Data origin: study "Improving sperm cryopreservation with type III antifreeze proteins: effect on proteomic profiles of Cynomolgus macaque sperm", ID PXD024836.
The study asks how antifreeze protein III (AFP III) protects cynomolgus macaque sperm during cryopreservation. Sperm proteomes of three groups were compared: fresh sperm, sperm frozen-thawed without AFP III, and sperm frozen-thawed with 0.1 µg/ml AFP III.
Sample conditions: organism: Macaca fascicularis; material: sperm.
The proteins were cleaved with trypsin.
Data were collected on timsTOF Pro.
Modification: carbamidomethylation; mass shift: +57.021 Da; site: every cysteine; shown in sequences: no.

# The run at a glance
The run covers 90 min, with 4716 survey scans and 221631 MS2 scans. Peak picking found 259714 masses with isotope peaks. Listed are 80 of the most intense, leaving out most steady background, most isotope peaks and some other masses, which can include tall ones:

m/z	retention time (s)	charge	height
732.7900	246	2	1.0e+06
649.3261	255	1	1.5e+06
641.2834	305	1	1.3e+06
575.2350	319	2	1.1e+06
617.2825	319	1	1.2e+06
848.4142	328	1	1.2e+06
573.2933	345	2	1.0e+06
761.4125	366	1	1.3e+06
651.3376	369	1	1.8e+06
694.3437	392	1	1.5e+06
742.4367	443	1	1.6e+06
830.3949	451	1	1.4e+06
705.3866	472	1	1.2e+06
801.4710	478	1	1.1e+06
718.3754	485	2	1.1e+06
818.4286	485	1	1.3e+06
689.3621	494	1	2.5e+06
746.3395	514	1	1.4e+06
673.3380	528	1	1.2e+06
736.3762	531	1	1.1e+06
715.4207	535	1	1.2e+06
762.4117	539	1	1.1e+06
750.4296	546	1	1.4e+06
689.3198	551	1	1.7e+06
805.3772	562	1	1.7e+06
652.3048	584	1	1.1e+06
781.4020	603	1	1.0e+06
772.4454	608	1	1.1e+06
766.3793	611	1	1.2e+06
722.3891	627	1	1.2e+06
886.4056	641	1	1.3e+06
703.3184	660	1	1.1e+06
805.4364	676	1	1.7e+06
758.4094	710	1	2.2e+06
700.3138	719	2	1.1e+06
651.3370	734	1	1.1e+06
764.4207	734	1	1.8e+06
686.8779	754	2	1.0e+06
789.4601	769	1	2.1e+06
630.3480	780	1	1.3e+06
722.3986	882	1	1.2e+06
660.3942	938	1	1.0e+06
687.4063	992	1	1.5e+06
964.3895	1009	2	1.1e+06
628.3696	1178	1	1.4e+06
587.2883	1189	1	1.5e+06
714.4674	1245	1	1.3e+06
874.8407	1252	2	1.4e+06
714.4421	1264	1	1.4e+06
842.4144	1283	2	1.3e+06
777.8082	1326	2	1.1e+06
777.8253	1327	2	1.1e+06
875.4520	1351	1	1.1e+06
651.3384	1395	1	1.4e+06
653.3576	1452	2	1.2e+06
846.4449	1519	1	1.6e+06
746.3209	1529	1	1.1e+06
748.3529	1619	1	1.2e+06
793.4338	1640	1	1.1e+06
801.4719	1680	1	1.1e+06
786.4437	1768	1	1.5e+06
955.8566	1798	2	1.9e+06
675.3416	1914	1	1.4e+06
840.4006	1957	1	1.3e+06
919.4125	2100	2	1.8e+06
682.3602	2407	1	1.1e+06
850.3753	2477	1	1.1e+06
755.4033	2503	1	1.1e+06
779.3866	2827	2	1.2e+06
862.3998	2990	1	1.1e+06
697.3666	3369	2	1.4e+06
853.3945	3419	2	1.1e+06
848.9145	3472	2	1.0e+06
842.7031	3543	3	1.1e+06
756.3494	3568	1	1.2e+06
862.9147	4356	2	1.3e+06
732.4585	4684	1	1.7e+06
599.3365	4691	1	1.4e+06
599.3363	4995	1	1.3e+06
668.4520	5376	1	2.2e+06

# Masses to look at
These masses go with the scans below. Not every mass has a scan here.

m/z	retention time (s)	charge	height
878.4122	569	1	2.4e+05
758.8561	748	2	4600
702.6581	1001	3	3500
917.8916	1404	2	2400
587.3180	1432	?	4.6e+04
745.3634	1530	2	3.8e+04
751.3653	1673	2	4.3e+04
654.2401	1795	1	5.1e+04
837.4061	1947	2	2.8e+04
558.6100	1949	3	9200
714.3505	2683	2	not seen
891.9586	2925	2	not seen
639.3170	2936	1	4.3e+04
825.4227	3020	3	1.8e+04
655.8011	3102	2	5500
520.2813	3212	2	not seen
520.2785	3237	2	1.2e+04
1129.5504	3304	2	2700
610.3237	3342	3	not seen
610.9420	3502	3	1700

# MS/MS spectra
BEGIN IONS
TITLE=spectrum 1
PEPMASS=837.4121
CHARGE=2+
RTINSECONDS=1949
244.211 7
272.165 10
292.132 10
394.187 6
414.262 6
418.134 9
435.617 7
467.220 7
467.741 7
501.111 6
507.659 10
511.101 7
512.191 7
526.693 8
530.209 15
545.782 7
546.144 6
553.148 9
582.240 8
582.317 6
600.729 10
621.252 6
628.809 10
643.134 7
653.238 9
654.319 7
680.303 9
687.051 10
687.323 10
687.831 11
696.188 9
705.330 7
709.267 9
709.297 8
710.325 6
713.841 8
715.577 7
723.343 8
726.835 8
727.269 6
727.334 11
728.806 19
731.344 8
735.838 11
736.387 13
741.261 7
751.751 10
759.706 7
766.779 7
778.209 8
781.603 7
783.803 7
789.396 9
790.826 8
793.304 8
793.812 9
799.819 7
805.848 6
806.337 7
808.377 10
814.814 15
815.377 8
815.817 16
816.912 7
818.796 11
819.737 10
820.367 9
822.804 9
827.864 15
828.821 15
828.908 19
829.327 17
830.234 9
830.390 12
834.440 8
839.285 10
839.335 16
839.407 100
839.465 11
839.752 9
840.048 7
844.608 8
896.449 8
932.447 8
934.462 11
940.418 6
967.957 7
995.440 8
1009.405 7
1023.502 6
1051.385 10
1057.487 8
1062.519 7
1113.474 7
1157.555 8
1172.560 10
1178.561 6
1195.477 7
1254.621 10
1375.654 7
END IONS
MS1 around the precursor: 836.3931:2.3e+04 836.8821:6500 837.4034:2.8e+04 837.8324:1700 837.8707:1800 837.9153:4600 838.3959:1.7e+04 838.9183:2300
Rank 1: unknown

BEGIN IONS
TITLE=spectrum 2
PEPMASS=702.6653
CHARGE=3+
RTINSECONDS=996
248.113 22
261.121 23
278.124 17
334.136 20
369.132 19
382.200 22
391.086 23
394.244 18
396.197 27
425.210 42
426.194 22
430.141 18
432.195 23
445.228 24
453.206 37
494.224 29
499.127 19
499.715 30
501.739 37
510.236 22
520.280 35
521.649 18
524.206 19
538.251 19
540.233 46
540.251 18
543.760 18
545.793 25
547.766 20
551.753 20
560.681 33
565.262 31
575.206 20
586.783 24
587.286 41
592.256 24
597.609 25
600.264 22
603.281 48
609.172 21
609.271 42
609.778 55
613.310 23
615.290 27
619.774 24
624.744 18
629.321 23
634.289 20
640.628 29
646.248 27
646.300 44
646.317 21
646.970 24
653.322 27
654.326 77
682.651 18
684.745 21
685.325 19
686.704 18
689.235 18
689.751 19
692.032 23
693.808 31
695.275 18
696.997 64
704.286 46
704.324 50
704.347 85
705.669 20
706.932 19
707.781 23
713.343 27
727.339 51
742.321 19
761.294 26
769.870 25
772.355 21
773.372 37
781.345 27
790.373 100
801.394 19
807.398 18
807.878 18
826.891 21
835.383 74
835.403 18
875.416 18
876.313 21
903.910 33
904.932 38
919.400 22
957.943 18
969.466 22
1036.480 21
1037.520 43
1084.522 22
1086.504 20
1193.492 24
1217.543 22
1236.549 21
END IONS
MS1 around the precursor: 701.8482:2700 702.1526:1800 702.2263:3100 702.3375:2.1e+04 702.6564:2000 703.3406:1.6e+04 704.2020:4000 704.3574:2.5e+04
Rank 1: AVEHGAHGLETDVHLSYDR (0.90)
Assignments:
- y7++, 445.228
- y3, 453.206
- y8-NH3++, 494.224
- y4, 540.233
- b11++, 551.753
- b6, 565.262
- b12-H2O++, 600.264
- b12++, 609.271
- b12++ 13C, 609.778
- y5, 653.322
- precursor-NH3+++, 696.997
- b14++, 727.339
- y6-H2O, 772.355
- y6-NH3, 773.372
- y6, 790.373
- y15-NH3++, 826.891
- y15++, 835.403
- y16++, 903.910
- b11-H2O, 1084.522
- b12, 1217.543

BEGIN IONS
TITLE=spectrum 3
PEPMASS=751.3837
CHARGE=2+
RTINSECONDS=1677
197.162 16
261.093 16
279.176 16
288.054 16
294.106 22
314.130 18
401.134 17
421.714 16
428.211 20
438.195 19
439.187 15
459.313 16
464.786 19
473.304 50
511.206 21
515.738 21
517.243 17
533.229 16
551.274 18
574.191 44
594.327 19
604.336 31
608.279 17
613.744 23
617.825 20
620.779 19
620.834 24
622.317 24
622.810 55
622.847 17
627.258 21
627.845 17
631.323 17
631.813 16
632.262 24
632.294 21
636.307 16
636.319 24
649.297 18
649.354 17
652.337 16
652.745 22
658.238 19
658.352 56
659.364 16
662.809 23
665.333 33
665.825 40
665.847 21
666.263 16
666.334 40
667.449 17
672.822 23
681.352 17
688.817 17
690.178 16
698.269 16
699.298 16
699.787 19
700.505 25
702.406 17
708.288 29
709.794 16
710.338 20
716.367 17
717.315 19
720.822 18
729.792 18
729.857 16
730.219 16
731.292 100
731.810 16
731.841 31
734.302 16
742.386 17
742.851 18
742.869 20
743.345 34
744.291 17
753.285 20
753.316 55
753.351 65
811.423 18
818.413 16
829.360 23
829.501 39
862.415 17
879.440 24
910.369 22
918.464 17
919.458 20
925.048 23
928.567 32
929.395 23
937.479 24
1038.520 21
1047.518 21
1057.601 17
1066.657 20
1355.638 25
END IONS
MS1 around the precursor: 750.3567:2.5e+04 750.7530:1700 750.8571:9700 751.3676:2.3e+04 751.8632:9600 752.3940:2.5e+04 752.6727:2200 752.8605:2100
Rank 1: unknown

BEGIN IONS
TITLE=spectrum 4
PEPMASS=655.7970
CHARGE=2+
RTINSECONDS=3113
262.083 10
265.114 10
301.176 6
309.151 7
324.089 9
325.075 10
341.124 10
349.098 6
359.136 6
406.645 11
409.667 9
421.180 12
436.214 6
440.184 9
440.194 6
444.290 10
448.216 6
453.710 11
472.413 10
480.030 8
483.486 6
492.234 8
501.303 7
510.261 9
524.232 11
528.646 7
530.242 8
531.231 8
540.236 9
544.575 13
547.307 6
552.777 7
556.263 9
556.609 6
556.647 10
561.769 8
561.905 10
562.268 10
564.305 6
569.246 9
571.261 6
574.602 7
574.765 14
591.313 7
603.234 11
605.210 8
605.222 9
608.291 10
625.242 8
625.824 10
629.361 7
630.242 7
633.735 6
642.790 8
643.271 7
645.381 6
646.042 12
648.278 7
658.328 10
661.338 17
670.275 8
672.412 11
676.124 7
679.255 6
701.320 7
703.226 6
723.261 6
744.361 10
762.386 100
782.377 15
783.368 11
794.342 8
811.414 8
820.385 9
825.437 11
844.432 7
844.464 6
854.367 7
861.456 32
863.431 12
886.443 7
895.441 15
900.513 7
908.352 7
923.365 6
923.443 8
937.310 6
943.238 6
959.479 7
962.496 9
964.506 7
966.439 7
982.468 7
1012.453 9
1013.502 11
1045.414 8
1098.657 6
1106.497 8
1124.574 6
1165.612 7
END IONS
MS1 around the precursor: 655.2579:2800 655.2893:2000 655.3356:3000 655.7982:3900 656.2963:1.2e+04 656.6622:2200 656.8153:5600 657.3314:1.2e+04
Rank 1: GMCTVTCGIGVR (0.99)
Assignments:
- b3, 349.098
- y4, 444.290
- y10++, 561.769
- y10++ 13C, 562.268
- y6, 661.338
- y7, 762.386
- y8-NH3, 844.432
- y8, 861.456
- y9, 962.496

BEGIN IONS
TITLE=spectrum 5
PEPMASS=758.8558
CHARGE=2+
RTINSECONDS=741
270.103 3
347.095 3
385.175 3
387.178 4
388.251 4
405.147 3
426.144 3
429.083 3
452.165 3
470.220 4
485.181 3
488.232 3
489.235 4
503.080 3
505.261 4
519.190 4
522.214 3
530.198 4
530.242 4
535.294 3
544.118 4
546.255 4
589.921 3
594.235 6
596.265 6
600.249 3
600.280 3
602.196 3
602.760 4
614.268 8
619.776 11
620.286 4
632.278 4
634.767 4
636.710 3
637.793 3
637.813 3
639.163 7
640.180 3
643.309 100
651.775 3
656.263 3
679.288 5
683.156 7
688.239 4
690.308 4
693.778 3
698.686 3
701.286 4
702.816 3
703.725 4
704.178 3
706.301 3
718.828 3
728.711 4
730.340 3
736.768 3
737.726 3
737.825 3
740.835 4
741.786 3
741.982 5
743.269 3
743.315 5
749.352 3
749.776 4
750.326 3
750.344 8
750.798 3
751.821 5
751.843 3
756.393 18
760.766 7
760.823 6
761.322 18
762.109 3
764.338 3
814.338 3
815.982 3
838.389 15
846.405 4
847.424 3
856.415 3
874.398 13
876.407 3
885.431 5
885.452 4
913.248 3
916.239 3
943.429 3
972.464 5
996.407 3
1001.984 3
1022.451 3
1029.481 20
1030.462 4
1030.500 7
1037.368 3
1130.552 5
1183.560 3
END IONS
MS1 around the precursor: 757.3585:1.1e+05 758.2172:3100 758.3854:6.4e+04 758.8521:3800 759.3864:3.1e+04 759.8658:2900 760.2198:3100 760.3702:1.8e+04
Rank 1: LEGSTGSEIPGNEAR (0.99)
Assignments:
- b4, 387.178
- b5-H2O, 470.220
- b5, 488.232
- y4, 489.235
- y5, 546.255
- y12-H2O++, 600.280
- b7-H2O, 614.268
- b7, 632.278
- y13++, 637.793
- y6, 643.309
- b8-H2O, 743.315
- precursor-NH3++, 750.344
- y7, 756.393
- b8, 761.322
- a9, 846.405
- b9, 874.398
- y8, 885.431
- y9, 972.464
- y10, 1029.481

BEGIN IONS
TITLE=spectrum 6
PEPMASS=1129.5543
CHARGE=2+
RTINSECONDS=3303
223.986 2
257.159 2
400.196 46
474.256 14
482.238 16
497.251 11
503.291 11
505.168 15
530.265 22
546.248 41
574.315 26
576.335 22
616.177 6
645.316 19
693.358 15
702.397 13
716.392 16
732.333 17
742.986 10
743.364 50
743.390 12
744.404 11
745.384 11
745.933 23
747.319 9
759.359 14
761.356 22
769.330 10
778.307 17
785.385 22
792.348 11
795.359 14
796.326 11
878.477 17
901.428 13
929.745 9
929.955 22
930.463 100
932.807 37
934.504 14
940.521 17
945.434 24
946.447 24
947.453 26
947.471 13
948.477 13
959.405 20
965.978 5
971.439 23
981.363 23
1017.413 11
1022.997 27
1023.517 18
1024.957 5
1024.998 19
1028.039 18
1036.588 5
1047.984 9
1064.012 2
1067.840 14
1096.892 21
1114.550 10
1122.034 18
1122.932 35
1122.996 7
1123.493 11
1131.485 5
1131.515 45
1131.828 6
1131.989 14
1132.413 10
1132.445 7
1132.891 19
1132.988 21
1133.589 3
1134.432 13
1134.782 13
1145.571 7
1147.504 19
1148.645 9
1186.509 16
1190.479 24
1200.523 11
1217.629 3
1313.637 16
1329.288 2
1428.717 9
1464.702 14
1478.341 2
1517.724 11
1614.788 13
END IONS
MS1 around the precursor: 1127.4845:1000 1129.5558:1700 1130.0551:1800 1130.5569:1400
Rank 1: NVWPFVSDPAPTASSQAAVSAR (0.90)
Assignments:
- b3, 400.196
- b4, 497.251
- y5, 503.291
- y7, 702.397
- b6, 743.390
- y19++, 929.955
- y10-NH3, 930.463
- b8, 945.434
- y20++, 1022.997
- y21-NH3++, 1064.012
- y12, 1145.571
- y15, 1428.717
- y17, 1614.788

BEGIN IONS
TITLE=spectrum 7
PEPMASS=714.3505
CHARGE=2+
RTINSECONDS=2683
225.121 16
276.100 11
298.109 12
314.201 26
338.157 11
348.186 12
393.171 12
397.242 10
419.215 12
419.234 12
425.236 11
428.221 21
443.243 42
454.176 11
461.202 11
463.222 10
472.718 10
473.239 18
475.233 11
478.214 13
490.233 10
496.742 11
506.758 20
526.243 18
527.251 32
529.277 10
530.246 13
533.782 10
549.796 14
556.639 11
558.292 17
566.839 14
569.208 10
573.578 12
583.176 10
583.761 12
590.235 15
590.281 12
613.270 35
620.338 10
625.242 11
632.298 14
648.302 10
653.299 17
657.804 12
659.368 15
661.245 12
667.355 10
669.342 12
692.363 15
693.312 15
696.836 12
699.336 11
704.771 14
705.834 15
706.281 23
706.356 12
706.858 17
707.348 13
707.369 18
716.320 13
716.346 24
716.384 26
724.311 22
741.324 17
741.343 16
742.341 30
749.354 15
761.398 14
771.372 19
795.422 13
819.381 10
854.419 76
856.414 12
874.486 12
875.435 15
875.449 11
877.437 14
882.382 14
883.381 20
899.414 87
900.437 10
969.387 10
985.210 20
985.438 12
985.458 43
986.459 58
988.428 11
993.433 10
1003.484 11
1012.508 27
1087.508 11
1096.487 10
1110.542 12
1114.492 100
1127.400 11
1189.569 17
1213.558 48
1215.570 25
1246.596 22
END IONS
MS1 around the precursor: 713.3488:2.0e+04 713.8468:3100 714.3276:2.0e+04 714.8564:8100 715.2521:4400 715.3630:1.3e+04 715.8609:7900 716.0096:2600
Rank 1: TLVEMLQSESYK (0.99)
Assignments:
- b3, 314.201
- b4-H2O, 425.236
- b4, 443.243
- int(LVEM), 473.239
- y4, 526.243
- y5, 613.270
- precursor-NH3++, 705.834
- y6-NH3, 724.311
- y6, 741.324
- y7, 854.419
- y8, 985.458
- y9-H2O, 1096.487
- y9, 1114.492
- y10, 1213.558

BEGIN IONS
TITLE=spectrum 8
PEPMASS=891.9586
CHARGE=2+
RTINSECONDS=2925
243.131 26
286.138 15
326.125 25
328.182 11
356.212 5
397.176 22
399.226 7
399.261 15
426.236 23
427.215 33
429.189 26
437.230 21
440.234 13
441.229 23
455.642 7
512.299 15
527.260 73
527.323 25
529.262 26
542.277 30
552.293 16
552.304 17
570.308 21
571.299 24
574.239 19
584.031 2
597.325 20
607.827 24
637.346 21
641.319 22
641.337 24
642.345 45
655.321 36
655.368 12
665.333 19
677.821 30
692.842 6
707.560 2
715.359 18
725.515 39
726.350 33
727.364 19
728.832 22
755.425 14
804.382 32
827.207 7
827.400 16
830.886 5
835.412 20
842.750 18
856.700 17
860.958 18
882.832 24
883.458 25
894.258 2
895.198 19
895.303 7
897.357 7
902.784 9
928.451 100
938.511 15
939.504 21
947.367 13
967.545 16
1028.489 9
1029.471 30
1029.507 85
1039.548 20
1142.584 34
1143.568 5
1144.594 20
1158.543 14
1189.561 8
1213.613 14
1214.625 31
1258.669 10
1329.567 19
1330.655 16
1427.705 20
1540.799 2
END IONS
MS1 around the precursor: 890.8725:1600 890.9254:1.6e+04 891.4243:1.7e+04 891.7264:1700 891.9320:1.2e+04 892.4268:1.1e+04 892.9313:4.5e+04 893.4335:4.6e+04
Rank 1: IEIVDAITTTAQSHQR (0.99)
Assignments:
- b2, 243.131
- int(VDA), 286.138
- int(IVD), 328.182
- b3, 356.212
- y3, 440.234
- y4, 527.260
- b5-H2O, 552.304
- b5, 570.308
- b6, 641.337
- y5, 655.321
- y6, 726.350
- y7, 827.400
- y15++, 835.412
- precursor-NH3++, 883.458
- y8, 928.451
- b9-H2O, 938.511
- y9, 1029.507
- b10-H2O, 1039.548
- y10, 1142.584
- y11, 1213.613
- y13, 1427.705
- y14, 1540.799

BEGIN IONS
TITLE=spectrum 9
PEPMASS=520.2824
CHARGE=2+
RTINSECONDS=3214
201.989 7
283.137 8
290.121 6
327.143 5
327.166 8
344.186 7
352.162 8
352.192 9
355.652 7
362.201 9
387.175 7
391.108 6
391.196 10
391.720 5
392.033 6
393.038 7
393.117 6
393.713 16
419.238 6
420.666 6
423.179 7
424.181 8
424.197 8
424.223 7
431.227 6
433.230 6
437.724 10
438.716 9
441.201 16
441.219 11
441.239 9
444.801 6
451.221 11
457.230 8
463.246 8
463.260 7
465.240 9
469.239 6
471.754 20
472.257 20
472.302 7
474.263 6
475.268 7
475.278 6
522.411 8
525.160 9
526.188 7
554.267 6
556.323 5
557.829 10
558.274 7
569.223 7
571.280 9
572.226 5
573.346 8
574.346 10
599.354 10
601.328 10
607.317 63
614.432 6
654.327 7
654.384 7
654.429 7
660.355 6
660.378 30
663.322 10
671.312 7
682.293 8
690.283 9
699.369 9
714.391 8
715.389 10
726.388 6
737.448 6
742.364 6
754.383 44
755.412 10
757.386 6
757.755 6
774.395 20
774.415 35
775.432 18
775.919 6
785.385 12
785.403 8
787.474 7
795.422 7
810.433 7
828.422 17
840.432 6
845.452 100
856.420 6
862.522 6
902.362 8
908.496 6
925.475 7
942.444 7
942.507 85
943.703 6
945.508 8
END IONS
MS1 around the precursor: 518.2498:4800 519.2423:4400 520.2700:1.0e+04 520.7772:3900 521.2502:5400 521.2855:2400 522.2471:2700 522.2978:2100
Rank 1: PPANSVLWR (0.99)
Assignments:
- int(PAN), 283.137
- y8-NH3++, 463.246
- y8++, 471.754
- y8++ 13C, 472.257
- y4-NH3, 556.323
- y4, 573.346
- y5, 660.378
- y6-NH3, 757.386
- y6, 774.415
- y7-NH3, 828.422
- y7, 845.452
- y8-NH3, 925.475
- y8, 942.507

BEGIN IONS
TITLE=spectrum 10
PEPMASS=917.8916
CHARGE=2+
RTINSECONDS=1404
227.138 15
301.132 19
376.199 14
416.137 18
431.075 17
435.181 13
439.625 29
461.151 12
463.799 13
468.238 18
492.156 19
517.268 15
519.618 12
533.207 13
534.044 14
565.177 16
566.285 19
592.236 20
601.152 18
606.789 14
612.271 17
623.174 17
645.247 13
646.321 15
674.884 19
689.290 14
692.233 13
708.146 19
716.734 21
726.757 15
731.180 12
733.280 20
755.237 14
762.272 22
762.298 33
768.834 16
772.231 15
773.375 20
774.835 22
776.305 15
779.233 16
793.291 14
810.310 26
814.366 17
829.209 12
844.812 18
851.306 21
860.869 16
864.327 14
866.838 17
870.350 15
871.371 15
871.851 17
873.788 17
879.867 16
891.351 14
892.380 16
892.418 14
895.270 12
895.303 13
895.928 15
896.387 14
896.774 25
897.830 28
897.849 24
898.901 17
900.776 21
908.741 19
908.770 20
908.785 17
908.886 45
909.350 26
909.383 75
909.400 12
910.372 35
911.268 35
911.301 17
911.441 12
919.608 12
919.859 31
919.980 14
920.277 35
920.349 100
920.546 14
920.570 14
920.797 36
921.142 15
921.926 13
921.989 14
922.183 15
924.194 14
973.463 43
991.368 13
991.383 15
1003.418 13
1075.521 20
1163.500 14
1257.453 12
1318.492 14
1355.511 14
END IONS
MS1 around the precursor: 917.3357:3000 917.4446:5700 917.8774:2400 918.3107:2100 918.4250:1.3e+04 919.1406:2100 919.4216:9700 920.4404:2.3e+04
Rank 1: NWCYHTEAQQGLDGR (0.30) or other (0.70)
Assignments:
- b2, 301.132
- b3, 461.151
- y5, 517.268
- y7, 773.375
- y14++, 860.869
- precursor-H2O++, 908.886
- precursor-NH3++, 909.383
- y9, 973.463
- b7, 991.368

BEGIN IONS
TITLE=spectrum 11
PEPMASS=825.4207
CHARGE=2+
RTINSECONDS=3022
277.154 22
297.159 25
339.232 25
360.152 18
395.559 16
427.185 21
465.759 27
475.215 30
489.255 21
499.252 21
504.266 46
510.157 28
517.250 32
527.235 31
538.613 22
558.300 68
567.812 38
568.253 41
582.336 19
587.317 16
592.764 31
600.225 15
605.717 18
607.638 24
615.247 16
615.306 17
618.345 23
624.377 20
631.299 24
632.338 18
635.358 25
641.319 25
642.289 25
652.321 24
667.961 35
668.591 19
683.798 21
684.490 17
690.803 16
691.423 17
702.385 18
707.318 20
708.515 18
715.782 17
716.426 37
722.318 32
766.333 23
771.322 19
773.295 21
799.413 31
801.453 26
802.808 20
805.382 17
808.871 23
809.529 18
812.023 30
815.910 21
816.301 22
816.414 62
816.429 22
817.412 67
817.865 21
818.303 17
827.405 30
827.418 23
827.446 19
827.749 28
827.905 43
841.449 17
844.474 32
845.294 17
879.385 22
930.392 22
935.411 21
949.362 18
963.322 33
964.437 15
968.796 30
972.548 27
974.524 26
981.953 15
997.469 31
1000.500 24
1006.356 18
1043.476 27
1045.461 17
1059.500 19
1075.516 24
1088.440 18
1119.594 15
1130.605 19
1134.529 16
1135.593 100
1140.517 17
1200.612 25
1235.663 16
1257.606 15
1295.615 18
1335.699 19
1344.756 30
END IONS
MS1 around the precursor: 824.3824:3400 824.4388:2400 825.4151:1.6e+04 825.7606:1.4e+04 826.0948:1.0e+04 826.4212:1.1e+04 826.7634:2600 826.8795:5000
Rank 1: EGQTVYQQVLSLER (0.50) or other (0.50)
Assignments:
- y6, 716.426
- precursor-H2O++, 816.429
- y7-NH3, 827.446
- y7, 844.474
- y8, 972.548
- y9, 1135.593

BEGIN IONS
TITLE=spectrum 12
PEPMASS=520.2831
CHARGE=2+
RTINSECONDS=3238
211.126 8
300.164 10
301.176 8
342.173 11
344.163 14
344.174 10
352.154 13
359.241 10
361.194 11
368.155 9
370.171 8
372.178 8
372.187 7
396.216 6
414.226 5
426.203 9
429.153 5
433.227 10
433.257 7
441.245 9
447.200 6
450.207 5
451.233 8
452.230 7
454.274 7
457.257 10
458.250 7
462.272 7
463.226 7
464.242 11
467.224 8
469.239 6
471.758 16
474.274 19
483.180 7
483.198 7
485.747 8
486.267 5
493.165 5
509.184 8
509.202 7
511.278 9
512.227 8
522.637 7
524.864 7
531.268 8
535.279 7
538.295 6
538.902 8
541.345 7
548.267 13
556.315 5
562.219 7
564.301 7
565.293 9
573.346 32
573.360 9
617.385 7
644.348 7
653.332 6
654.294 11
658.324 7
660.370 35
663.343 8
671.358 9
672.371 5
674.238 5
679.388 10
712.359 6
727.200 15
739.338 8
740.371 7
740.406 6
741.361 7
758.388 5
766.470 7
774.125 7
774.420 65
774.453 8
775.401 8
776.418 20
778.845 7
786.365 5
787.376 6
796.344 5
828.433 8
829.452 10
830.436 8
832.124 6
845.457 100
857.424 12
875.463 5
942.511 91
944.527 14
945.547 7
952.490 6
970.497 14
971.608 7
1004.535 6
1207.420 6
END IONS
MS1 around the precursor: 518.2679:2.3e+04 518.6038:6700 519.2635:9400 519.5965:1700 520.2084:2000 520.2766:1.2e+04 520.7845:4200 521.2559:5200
The same precursor as scan 9 and at about the same time. The peaks in common include that scan's y4, y5, y6, y7, y8 and y8++.
Rank 1: PPANSVLWR (0.99)
Assignments:
- y2-NH3, 344.174
- y2, 361.194
- int(PANS), 370.171
- int(ANSV), 372.187
- y7-H2O++, 414.226
- y3-NH3, 457.257
- b5, 467.224
- int(PANSV), 469.239
- y8++, 471.758
- y3, 474.274
- int(SVLW), 486.267
- precursor-H2O++, 511.278
- y4-NH3, 556.315
- y4, 573.346
- y5, 660.370
- y6, 774.420
- y7-NH3, 828.433
- y7, 845.457
- y8, 942.511

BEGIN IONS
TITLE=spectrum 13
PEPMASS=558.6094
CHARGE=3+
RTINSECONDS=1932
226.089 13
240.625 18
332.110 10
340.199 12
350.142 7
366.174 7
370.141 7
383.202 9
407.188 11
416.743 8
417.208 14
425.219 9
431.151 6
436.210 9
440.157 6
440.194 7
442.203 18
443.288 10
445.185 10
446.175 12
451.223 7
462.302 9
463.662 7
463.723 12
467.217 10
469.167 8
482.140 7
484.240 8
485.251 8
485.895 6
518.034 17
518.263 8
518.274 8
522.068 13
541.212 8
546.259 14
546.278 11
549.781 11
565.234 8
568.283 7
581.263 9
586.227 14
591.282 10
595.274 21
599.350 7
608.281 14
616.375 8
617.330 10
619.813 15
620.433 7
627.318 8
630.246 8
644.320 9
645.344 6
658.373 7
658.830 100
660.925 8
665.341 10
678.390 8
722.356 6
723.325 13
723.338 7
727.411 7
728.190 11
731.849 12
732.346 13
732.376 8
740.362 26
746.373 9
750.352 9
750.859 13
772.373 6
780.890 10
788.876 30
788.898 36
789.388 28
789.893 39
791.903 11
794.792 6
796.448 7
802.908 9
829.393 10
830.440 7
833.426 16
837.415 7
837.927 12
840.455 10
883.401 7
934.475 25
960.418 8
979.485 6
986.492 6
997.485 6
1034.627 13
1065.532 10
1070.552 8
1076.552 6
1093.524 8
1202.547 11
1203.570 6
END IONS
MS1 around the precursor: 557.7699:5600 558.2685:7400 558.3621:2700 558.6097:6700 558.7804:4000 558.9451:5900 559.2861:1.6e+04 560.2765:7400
Rank 1: PPYPERPPQQPPDR (0.90)
Assignments:
- int(PER), 383.202
- int(PPQQ), 451.223
- y4-NH3, 467.217
- y4, 484.240
- int(YPER), 546.259
- y5-NH3, 595.274
- b11++, 644.320
- y11++, 658.830
- b6-H2O, 722.356
- b6-NH3, 723.338
- y12-NH3++, 731.849
- y12-NH3++ 13C, 732.346
- b6, 740.362
- b13++, 750.352
- b13++ 13C, 750.859
- b7, 837.415
- b8, 934.475

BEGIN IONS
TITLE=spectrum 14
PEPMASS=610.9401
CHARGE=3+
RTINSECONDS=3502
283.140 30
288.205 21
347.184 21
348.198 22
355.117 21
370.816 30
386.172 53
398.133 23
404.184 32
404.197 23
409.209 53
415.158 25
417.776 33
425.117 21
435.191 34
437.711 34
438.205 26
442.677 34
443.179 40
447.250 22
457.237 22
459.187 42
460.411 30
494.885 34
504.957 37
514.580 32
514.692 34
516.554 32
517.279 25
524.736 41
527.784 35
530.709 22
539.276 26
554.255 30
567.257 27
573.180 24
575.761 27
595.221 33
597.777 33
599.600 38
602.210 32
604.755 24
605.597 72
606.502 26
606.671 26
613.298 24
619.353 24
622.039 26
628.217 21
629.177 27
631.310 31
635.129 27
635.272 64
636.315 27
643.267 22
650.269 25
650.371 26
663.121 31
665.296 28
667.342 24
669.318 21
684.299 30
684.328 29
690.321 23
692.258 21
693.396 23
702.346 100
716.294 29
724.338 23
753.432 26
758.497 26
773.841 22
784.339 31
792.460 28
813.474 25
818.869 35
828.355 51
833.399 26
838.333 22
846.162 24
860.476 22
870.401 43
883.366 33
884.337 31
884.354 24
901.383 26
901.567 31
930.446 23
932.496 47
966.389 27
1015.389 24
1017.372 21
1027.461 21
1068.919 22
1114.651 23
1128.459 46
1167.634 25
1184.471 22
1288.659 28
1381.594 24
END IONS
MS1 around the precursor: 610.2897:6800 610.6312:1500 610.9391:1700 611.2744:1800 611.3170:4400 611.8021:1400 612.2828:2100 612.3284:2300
Rank 1: WLDAHYDPMANIHTF (0.90)
Assignments:
- y3, 404.197
- y4, 517.279
- y5-H2O, 613.298
- y5, 631.310
- y6, 702.346
- b13-H2O++, 773.841
- y7, 833.399
- b7-H2O, 883.366
- b7, 901.383
- y8, 930.446
- y9-H2O, 1027.461

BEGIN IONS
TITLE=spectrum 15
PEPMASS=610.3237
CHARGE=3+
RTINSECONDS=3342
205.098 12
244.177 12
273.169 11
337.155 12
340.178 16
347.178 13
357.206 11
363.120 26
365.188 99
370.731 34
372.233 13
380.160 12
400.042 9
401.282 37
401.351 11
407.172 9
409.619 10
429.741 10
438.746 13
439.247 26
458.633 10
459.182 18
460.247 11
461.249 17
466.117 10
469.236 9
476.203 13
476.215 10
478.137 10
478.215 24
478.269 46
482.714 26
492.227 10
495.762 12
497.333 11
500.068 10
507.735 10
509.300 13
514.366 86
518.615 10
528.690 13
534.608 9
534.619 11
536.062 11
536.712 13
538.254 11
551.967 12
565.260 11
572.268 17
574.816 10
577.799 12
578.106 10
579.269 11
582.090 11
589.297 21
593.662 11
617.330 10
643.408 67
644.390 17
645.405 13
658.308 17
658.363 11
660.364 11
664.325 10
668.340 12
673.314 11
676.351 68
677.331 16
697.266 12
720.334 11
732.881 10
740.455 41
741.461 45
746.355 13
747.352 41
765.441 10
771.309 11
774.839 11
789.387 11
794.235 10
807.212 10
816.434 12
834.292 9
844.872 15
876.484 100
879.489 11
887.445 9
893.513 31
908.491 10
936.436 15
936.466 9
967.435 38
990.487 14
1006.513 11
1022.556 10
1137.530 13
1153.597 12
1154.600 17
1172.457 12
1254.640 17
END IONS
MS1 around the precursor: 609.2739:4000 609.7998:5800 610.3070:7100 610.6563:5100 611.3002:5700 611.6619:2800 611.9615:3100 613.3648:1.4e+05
Rank 1: unidentified

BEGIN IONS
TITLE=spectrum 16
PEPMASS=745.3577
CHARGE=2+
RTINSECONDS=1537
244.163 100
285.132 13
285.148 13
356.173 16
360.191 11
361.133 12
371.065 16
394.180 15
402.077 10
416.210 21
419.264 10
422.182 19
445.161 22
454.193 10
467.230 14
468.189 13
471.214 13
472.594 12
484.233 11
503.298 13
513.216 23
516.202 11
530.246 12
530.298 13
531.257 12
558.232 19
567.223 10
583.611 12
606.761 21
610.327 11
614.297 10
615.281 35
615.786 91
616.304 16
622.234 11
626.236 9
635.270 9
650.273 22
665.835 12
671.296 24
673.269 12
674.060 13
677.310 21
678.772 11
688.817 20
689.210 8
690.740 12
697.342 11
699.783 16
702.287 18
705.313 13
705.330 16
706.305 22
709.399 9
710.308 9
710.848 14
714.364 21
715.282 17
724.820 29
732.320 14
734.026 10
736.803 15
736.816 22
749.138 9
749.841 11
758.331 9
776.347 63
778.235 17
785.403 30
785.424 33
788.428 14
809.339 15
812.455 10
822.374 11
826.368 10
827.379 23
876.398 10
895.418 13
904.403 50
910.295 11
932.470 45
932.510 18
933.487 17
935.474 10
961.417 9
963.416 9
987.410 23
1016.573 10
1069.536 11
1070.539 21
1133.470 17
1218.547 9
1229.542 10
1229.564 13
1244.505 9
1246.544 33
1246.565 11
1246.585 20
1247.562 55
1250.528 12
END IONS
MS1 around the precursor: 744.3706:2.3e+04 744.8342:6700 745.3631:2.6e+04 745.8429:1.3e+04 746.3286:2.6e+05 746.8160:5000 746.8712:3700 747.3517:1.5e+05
Rank 1: IFCHFAQGIGDPK (0.99)
Assignments:
- y2, 244.163
- y6-NH3++, 285.148
- y4, 416.210
- int(FCH), 445.161
- a4, 530.246
- b4, 558.232
- y11-NH3++, 606.761
- y11++, 615.281
- y12++, 688.817
- y7-NH3, 697.342
- b5, 705.313
- y7, 714.364
- b6-H2O, 758.331
- b6, 776.347
- y8, 785.424
- b7, 904.403
- y9, 932.470
- b8, 961.417
- y10, 1069.536
- b11-NH3, 1229.542
- y11, 1229.564
- b11, 1246.565

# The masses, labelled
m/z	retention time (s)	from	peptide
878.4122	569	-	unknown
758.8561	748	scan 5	LEGSTGSEIPGNEAR
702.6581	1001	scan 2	AVEHGAHGLETDVHLSYDR
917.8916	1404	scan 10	NWCYHTEAQQGLDGR (only a guess)
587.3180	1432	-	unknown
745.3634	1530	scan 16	IFCHFAQGIGDPK
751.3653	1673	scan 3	unknown
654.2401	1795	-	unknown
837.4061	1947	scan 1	unknown
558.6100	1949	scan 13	PPYPERPPQQPPDR
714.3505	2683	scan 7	TLVEMLQSESYK
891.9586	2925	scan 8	IEIVDAITTTAQSHQR
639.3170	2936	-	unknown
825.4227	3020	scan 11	EGQTVYQQVLSLER (only a guess)
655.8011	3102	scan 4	GMCTVTCGIGVR
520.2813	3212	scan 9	PPANSVLWR
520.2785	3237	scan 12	PPANSVLWR
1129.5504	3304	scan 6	NVWPFVSDPAPTASSQAAVSAR
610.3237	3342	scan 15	unknown
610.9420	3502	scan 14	WLDAHYDPMANIHTF